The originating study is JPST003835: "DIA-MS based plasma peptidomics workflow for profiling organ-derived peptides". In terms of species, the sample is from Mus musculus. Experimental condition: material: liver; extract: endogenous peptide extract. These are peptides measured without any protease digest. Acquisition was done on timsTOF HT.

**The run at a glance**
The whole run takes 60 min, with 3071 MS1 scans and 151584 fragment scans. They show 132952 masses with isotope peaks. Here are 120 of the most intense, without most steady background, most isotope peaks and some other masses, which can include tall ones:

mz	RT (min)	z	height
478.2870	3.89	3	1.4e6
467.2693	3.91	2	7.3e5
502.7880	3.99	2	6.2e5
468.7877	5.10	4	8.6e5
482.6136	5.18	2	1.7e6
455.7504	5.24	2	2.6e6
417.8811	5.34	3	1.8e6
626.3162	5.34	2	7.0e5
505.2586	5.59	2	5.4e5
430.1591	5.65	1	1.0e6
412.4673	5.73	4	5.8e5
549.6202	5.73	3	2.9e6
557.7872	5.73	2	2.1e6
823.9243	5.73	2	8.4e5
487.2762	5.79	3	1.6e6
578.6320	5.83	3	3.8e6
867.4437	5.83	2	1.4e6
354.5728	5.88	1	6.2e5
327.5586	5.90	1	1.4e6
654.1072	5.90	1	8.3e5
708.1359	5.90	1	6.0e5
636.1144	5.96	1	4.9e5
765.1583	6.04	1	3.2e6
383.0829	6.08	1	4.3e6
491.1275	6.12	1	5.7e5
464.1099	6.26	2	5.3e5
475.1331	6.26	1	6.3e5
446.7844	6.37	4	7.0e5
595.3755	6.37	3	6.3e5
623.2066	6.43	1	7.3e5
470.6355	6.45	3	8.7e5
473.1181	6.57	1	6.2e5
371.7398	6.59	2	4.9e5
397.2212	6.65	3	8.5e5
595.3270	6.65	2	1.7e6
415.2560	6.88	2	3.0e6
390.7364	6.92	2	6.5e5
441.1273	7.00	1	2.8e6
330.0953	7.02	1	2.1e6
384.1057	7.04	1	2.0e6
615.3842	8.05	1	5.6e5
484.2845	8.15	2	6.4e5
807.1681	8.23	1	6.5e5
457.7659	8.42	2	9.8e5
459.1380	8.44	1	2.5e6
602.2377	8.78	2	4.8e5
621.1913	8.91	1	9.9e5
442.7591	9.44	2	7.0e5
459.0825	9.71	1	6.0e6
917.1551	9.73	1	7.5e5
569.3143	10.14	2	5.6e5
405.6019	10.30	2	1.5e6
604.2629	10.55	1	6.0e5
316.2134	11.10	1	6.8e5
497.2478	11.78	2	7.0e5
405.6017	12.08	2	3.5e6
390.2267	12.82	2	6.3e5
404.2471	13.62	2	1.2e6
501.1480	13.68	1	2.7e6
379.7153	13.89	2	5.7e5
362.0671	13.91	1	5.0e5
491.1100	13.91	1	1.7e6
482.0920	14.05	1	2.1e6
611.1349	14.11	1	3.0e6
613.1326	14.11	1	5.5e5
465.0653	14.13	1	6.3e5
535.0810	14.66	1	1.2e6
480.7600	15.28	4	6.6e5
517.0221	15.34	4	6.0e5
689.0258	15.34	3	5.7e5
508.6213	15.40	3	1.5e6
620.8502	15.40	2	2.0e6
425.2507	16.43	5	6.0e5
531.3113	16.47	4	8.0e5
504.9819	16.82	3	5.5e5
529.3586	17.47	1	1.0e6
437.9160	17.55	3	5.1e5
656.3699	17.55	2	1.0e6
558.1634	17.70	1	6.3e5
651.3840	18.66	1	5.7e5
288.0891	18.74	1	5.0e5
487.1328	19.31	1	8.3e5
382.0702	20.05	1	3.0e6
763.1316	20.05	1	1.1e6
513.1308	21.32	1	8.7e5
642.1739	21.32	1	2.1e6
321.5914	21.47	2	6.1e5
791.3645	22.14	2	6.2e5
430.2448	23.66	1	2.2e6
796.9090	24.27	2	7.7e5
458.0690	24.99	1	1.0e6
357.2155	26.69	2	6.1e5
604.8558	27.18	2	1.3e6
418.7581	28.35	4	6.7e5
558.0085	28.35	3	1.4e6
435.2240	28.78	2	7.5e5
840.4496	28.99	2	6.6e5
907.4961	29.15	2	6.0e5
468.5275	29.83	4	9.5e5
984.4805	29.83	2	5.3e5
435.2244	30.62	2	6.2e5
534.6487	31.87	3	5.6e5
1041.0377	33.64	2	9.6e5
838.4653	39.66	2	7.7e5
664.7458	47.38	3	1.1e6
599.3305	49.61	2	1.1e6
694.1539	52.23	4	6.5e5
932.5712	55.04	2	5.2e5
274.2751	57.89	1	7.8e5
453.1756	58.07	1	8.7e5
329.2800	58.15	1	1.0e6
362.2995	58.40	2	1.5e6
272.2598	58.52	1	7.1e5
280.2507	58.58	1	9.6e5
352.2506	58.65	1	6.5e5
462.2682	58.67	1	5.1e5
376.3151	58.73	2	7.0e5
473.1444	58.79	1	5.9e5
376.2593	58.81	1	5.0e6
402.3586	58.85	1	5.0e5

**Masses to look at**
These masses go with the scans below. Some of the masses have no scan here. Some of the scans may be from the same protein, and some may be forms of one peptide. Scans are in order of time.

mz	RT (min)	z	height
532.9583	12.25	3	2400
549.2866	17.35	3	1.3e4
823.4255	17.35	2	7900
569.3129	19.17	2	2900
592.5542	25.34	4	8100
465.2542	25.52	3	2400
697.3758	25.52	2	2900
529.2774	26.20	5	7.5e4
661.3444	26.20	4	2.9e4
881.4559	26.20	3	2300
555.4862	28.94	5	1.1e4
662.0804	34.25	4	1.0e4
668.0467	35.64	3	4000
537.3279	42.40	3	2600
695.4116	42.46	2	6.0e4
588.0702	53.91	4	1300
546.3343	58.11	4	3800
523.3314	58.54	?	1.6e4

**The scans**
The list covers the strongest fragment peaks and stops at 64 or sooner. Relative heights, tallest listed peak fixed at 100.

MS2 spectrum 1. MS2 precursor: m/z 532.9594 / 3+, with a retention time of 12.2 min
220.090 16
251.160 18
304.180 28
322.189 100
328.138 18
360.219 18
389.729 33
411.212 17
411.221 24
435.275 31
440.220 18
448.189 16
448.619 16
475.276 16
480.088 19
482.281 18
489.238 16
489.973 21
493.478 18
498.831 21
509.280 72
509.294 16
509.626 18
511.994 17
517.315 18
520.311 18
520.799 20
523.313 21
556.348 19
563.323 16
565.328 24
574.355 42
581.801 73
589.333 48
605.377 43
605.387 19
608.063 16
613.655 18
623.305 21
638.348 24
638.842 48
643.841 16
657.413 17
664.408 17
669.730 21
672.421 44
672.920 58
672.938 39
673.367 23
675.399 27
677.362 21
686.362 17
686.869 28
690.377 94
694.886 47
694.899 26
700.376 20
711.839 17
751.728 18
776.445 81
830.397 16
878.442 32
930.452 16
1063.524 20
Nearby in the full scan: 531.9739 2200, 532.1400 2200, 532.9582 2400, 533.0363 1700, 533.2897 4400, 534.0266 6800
Hits:
  AHLIVANGMTDKKAQ (confidence 0.99)
What each peak is: 304.180 -> b3-H2O | 322.189 -> b3 | 360.219 -> b7^2+ | 411.212 -> y7^2+ | 435.275 -> b4 | 509.280 -> y14^3+ | 581.801 -> y11^2+ | 589.333 -> y5 | 605.377 -> b6 | 638.348 -> y12^2+ | 690.377 -> y6 | 694.886 -> y13^2+ | 776.445 -> b8 | 878.442 -> y8 | 1063.524 -> y10

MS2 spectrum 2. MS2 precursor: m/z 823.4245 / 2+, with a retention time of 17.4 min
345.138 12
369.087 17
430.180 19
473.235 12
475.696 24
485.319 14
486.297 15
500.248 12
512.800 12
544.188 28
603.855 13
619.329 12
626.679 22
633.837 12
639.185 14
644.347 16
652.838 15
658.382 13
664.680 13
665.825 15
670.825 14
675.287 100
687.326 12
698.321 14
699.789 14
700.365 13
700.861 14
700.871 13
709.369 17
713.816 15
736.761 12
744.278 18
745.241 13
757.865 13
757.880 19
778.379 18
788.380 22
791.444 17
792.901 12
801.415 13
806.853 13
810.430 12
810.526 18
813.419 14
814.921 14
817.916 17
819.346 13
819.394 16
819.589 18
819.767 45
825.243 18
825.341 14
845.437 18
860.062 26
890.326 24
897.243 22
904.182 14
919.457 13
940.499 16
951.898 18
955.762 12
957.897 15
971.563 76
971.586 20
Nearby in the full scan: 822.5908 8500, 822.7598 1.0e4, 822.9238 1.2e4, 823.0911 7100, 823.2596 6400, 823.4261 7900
Hits:
  SLRKNSATIPESDDL (confidence 0.90)
What each peak is: 485.319 -> b4 | 544.188 -> int(PESDD) | 633.837 -> b12-H2O^2+ | 675.287 -> y6 | 700.365 -> b13^2+ | 700.861 -> b13^2+ 13C | 700.871 -> b13^2+ 13C | 757.880 -> b14^2+ | 788.380 -> y7 | 814.921 -> p-NH3^2+ | 971.563 -> b9

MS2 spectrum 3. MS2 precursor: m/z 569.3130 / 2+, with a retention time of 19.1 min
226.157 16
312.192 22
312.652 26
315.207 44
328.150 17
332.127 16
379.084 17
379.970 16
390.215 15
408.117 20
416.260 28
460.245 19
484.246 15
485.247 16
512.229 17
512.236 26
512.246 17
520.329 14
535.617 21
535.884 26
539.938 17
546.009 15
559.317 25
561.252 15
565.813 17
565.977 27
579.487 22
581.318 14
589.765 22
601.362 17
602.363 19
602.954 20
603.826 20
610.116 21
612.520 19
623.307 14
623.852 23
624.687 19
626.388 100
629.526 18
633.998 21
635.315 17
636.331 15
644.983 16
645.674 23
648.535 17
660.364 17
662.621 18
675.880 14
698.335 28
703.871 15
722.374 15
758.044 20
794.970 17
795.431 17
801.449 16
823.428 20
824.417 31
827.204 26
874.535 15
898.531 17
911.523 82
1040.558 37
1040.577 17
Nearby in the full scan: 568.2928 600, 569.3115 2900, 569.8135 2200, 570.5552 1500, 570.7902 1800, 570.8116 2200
Hits:
  PEEGVPLTPKA (confidence 0.99)
What each peak is: 312.192 -> int(PLT) | 315.207 -> y3 | 328.150 -> a3 | 512.236 -> b5 | 626.388 -> y6 | 722.374 -> b7 | 795.431 -> a8 | 823.428 -> b8 | 911.523 -> y9 | 1040.558 -> y10

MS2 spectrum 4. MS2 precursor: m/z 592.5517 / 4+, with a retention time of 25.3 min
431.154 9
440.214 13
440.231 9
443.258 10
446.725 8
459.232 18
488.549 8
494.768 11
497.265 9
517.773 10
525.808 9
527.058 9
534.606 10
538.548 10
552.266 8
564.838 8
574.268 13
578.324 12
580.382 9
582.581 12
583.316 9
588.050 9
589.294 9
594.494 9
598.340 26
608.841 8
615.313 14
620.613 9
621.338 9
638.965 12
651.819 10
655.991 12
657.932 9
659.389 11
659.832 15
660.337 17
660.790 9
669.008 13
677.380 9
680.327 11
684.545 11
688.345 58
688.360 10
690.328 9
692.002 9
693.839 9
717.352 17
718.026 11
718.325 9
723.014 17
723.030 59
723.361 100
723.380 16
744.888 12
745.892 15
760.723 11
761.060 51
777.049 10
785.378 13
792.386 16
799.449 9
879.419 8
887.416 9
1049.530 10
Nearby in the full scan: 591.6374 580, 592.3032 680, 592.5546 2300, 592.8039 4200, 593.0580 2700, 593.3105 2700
Hits:
  SLYRTEELGHPRSQDYRLF (confidence 0.90)
What each peak is: 440.214 -> b7^2+ | 440.231 -> y10^3+ | 459.232 -> y11^3+ | 588.050 -> p-H2O^4+ | 598.340 -> y4 | 621.338 -> b5 | 659.832 -> y10^2+ | 660.337 -> y10^2+ 13C | 688.345 -> y11^2+ | 723.030 -> y17^3+ | 723.361 -> y17^3+ 13C | 744.888 -> y12^2+ | 760.723 -> y18^3+ | 879.419 -> b7 | 1049.530 -> b9

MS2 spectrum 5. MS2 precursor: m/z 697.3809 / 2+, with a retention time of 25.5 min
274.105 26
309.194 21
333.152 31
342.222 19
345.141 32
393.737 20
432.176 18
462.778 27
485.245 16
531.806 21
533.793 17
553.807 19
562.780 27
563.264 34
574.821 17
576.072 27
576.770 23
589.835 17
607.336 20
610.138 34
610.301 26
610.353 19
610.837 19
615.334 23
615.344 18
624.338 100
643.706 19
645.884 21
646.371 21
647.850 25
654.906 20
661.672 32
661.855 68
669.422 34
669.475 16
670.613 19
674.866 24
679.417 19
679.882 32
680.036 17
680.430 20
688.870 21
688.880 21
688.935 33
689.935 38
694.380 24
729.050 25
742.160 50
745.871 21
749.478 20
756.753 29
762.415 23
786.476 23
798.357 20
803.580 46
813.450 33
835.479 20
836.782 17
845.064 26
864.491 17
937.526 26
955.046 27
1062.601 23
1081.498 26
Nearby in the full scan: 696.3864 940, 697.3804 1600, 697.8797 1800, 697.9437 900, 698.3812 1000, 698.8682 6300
Hits:
  ATGDLAKKYLWQ (confidence 0.90)
What each peak is: 333.152 -> y2 | 345.141 -> b4 | 615.334 -> b11-H2O^2+ | 624.338 -> b11^2+ | 661.855 -> y11^2+ | 688.870 -> p-NH3^2+

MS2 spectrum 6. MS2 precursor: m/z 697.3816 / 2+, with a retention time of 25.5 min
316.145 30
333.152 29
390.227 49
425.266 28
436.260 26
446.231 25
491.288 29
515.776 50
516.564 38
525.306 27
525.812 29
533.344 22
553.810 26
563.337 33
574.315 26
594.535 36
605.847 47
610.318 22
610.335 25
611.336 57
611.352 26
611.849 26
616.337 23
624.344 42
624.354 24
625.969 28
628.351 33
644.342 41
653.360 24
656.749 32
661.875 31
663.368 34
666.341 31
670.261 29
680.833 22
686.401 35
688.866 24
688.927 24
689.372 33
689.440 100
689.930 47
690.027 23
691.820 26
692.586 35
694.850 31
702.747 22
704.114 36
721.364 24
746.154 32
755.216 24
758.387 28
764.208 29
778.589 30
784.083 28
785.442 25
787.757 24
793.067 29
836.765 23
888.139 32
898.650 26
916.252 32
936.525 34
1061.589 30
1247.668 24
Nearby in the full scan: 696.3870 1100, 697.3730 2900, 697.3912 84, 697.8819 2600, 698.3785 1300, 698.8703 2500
Hits:
  ATGDLAKKYLWQ (confidence 0.98)
What each peak is: 333.152 -> y2 | 446.231 -> y3 | 525.306 -> y8^2+ | 525.812 -> y8^2+ 13C | 574.315 -> y9-NH3^2+ | 611.336 -> y10^2+ | 624.344 -> b11^2+ | 688.866 -> p-NH3^2+ | 689.372 -> p-NH3^2+ 13C | 785.442 -> b8 | 936.525 -> y7 | 1061.589 -> b10 | 1247.668 -> b11

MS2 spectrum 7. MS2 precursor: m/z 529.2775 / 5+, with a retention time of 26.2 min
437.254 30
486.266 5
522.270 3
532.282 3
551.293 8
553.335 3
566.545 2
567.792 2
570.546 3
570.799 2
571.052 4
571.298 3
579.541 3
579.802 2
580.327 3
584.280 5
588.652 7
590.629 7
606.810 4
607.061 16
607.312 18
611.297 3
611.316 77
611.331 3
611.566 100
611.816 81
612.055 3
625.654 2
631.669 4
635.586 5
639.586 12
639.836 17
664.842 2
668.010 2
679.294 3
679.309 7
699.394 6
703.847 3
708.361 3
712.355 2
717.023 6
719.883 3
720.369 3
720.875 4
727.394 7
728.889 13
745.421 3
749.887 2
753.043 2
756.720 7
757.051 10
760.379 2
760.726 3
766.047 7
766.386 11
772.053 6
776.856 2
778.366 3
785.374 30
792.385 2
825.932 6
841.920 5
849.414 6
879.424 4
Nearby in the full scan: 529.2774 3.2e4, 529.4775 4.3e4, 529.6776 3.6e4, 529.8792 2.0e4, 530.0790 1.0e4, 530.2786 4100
Hits:
  SLYRTEELGHPRSQDYRLFFK (confidence 0.90)
What each peak is: 437.254 -> y6^2+ | 486.266 -> y11^3+ | 588.652 -> y14^3+ | 590.629 -> b15^3+ | 631.669 -> y15^3+ | 708.361 -> y17^3+ | 719.883 -> y11-H2O^2+ | 720.369 -> b12^2+ | 720.875 -> b12^2+ 13C | 728.889 -> y11^2+ | 825.932 -> y13^2+ | 879.424 -> b7

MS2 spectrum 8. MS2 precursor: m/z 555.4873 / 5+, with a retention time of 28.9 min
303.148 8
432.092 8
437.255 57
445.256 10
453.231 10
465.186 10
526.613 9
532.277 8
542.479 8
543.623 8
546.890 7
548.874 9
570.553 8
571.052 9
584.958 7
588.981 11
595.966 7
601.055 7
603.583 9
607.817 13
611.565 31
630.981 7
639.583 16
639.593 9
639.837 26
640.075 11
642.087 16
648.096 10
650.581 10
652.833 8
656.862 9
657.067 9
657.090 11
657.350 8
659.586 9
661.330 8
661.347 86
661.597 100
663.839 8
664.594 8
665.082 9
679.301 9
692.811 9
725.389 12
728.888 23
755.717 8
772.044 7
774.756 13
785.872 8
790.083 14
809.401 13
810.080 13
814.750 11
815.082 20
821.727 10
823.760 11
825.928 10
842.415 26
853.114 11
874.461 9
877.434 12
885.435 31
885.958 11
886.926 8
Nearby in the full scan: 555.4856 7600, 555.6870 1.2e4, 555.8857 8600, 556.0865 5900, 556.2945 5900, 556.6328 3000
Against scan 7, this peptide measures about 131.05 Da heavier. Shared peaks include scan 7's y6^2+, y11^2+ and y13^2+.
Hits:
  MSLYRTEELGHPRSQDYRLFFK (confidence 0.60)
  other (confidence 0.40)
What each peak is: 437.255 -> y6^2+ | 595.966 -> b15^3+ | 728.888 -> y11^2+ | 814.750 -> y19^3+ | 815.082 -> y19^3+ 13C | 825.928 -> y13^2+

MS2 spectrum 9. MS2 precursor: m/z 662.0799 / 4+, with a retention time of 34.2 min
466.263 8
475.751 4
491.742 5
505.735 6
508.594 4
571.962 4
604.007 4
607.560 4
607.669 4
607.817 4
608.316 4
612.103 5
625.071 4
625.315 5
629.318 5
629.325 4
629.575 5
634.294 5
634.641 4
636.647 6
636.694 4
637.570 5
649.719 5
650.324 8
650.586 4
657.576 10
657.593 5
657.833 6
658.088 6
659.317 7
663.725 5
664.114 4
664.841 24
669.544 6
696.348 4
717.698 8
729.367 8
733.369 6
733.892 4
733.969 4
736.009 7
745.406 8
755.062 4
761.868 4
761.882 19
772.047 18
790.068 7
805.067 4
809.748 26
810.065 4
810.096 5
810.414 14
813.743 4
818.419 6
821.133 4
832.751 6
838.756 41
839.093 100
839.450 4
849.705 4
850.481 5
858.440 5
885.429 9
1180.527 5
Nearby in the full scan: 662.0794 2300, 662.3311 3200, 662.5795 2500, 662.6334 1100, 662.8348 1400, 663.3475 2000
Hits:
  MSLYRTEELGHPRSQDYRLFF (confidence 0.90)
What each peak is: 505.735 -> b8^2+ | 607.560 -> y19^4+ | 629.318 -> y20^4+ | 657.576 -> p-H2O^4+ | 657.833 -> p-NH3^4+ | 658.088 -> p-NH3^4+ 13C | 659.317 -> b11^2+ | 664.841 -> y10^2+ | 717.698 -> y17^3+ | 733.369 -> y11^2+ | 745.406 -> y5 | 761.882 -> y12^2+ | 772.047 -> y18^3+ | 809.748 -> y19^3+ | 818.419 -> y13^2+ | 838.756 -> y20^3+ | 839.093 -> y20^3+ 13C

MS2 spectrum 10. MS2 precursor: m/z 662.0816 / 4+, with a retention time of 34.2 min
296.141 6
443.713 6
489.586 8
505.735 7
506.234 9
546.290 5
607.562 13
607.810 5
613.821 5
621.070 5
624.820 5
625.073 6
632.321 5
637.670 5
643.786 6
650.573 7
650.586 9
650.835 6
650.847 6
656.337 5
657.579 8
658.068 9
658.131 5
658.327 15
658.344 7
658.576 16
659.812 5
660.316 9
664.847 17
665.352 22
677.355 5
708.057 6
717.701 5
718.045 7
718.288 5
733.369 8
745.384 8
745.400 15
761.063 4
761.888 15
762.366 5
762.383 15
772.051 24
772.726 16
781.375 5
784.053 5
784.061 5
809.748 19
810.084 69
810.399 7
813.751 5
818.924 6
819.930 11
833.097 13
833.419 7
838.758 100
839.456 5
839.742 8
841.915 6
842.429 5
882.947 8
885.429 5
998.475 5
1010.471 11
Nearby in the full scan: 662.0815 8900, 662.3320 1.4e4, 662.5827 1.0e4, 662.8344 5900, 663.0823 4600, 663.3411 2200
The same precursor as scan 9 and at about the same time. The peaks in common include scan 9's y10^2+, y11^2+, y12^2+, y17^3+, y18^3+, y19^3+, y19^4+ and y20^3+.
Hits:
  MSLYRTEELGHPRSQDYRLFF (confidence 0.99)
What each peak is: 505.735 -> b8^2+ | 506.234 -> b8^2+ 13C | 607.562 -> y19^4+ | 607.810 -> y9-NH3^2+ | 656.337 -> y10-NH3^2+ | 657.579 -> p-H2O^4+ | 664.847 -> y10^2+ | 665.352 -> y10^2+ 13C | 717.701 -> y17^3+ | 733.369 -> y11^2+ | 745.400 -> y5 | 761.888 -> y12^2+ | 762.383 -> y12^2+ 13C | 772.051 -> y18^3+ | 809.748 -> y19^3+ | 838.758 -> y20^3+ | 842.429 -> y6-H2O | 882.947 -> y14^2+ | 1010.471 -> b8

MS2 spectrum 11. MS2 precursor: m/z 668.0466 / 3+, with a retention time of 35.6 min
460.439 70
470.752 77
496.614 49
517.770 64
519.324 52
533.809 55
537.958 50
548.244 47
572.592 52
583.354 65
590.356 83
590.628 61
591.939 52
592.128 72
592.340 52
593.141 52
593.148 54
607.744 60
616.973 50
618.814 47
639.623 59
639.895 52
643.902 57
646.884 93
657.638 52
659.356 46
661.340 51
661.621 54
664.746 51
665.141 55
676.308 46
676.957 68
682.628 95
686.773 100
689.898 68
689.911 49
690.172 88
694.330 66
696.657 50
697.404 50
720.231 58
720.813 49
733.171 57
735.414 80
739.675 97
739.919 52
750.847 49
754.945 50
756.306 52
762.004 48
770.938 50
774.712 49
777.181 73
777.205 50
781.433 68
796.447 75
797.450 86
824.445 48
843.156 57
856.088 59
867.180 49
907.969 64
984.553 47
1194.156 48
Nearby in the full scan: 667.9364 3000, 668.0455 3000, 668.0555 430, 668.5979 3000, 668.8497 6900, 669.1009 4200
Hits:
  LRNGSVSRVPVLVESRSF (confidence 0.90)
What each peak is: 533.809 -> b10^2+ | 583.354 -> b11^2+ | 639.895 -> b12^2+ | 781.433 -> y14^2+ | 797.450 -> b15^2+

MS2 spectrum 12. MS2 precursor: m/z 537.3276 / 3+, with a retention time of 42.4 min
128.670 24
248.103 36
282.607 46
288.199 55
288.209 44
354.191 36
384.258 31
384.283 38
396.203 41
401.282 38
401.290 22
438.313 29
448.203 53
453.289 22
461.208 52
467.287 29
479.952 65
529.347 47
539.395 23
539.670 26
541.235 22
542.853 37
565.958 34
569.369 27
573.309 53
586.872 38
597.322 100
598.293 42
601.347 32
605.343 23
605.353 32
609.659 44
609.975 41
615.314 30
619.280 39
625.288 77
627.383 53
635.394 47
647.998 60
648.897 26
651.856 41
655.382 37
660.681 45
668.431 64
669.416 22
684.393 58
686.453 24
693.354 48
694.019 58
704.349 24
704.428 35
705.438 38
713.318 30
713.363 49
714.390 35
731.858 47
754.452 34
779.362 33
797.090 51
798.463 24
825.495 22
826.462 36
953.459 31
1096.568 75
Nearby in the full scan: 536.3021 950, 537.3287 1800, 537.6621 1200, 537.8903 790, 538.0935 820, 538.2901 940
Hits:
  [Acetyl]-AARPAFGIVRQLLR (confidence 0.99)
What each peak is: 288.199 -> y2 | 384.258 -> y3-NH3 | 401.290 -> y3 | 529.347 -> y4 | 586.872 -> y10^2+ | 605.343 -> b11^2+ | 635.394 -> y11^2+ | 668.431 -> y5-NH3 | 713.363 -> b7 | 798.463 -> a8 | 826.462 -> b8

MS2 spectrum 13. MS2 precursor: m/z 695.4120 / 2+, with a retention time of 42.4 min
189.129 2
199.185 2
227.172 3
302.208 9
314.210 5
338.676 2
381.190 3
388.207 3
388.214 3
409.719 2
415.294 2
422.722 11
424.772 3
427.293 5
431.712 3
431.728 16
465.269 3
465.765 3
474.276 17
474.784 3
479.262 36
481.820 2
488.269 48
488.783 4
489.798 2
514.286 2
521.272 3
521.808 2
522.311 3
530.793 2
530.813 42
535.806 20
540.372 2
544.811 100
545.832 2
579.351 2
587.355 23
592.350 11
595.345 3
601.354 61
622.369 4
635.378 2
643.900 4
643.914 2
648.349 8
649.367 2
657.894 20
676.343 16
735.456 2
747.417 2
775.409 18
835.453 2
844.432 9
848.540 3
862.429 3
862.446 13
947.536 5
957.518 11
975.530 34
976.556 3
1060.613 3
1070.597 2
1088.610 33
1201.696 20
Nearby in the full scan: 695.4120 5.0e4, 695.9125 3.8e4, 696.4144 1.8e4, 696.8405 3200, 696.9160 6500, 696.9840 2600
Hits:
  [Gln->pyro-Glu]-QELKGHVSIILLG (confidence 0.99)
What each peak is: 302.208 -> y3 | 314.210 -> int(SII) | 338.676 -> b6^2+ | 381.190 -> int(GHVS) | 388.207 -> b7^2+ | 415.294 -> y4 | 422.722 -> b8-H2O^2+ | 427.293 -> int(SIIL) | 431.728 -> b8^2+ | 479.262 -> b9-H2O^2+ | 488.269 -> b9^2+ | 521.272 -> b5-H2O | 535.806 -> b10-H2O^2+ | 544.811 -> b10^2+ | 592.350 -> b11-H2O^2+ | 601.354 -> b11^2+ | 648.349 -> a6 | 657.894 -> b12^2+ | 676.343 -> b6 | 747.417 -> a7 | 775.409 -> b7 | 844.432 -> b8-H2O | 862.446 -> b8 | 947.536 -> a9 | 957.518 -> b9-H2O | 975.530 -> b9 | 1060.613 -> a10 | 1070.597 -> b10-H2O | 1088.610 -> b10 | 1201.696 -> b11

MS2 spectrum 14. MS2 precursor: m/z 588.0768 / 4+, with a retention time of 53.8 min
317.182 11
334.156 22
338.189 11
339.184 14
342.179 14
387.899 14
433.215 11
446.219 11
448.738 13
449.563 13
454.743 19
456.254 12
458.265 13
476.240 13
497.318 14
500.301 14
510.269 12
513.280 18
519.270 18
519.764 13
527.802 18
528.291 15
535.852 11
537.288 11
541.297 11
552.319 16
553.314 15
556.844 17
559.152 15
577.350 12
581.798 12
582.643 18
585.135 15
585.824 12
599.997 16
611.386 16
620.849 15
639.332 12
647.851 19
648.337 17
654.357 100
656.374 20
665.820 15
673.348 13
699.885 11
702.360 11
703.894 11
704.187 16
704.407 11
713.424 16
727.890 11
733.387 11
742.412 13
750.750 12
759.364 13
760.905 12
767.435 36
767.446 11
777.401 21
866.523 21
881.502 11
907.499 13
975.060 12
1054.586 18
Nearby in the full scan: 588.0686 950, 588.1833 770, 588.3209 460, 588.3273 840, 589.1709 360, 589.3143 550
Hits:
  VHASLDKFLANVSTVLTSKYR (confidence 0.90)
What each peak is: 317.182 -> int(TSK) | 338.189 -> y2 | 527.802 -> y9^2+ | 528.291 -> b15^3+ | 553.314 -> y4 | 654.357 -> y5 | 733.387 -> b7-H2O | 742.412 -> b14^2+ | 750.750 -> y20^3+ | 767.446 -> y6 | 866.523 -> y7 | 1054.586 -> y9

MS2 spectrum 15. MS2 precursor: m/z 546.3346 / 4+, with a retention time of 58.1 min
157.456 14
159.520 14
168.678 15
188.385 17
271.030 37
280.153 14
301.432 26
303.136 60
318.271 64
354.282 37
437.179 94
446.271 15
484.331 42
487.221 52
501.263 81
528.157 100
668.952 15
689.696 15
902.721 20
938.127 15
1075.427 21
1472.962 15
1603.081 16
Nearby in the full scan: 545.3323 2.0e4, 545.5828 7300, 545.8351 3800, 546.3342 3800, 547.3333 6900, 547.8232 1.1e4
Hits: no peptide assigned

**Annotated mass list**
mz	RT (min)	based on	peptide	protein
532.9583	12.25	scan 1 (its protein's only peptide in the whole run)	AHLIVANGMTDKKAQ	Elovl2 (rests on one peptide)
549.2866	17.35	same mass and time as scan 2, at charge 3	SLRKNSATIPESDDL	Hal
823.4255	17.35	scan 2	SLRKNSATIPESDDL	Hal
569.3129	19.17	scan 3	PEEGVPLTPKA	Mocs1
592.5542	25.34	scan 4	SLYRTEELGHPRSQDYRLF	Ppa2
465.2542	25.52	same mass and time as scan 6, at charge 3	ATGDLAKKYLWQ	H6pd
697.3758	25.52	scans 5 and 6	ATGDLAKKYLWQ	H6pd
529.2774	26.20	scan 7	SLYRTEELGHPRSQDYRLFFK	Ppa2
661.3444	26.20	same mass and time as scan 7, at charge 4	SLYRTEELGHPRSQDYRLFFK	Ppa2
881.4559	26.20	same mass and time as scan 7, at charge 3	SLYRTEELGHPRSQDYRLFFK	Ppa2
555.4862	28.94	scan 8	MSLYRTEELGHPRSQDYRLFFK (uncertain)	Ppa2, if the peptide is right
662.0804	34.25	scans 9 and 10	MSLYRTEELGHPRSQDYRLFF	Ppa2
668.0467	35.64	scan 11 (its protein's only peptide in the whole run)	LRNGSVSRVPVLVESRSF	Qsox1 (rests on one peptide)
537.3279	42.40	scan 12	[Acetyl]-AARPAFGIVRQLLR	Mocs1
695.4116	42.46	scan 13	[Gln->pyro-Glu]-QELKGHVSIILLG	H6pd
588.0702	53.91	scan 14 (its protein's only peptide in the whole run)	VHASLDKFLANVSTVLTSKYR	HBA of Bos taurus (or a close relative), a contaminant (rests on one peptide)
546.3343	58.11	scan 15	unknown	-
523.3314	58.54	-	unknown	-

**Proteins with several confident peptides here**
- Scans 3 and 12: 2 peptides of Molybdenum cofactor biosynthesis protein 1 (Mocs1, Q5RKZ7). These scans cover residues 2-15 and 89-99 of its 636 residues.
- Scans 4, 7, 9 and 10: 3 peptides of Inorganic pyrophosphatase 2, mitochondrial (Ppa2, Q91VM9). These scans cover residues 27-48 of its 330 residues. Scan 8 may belong here too.
- Scans 5, 6 and 13: 2 peptides of GDH/6PGL endoplasmic bifunctional protein (H6pd, Q8CFX1). These scans cover residues 17-41 of its 789 residues.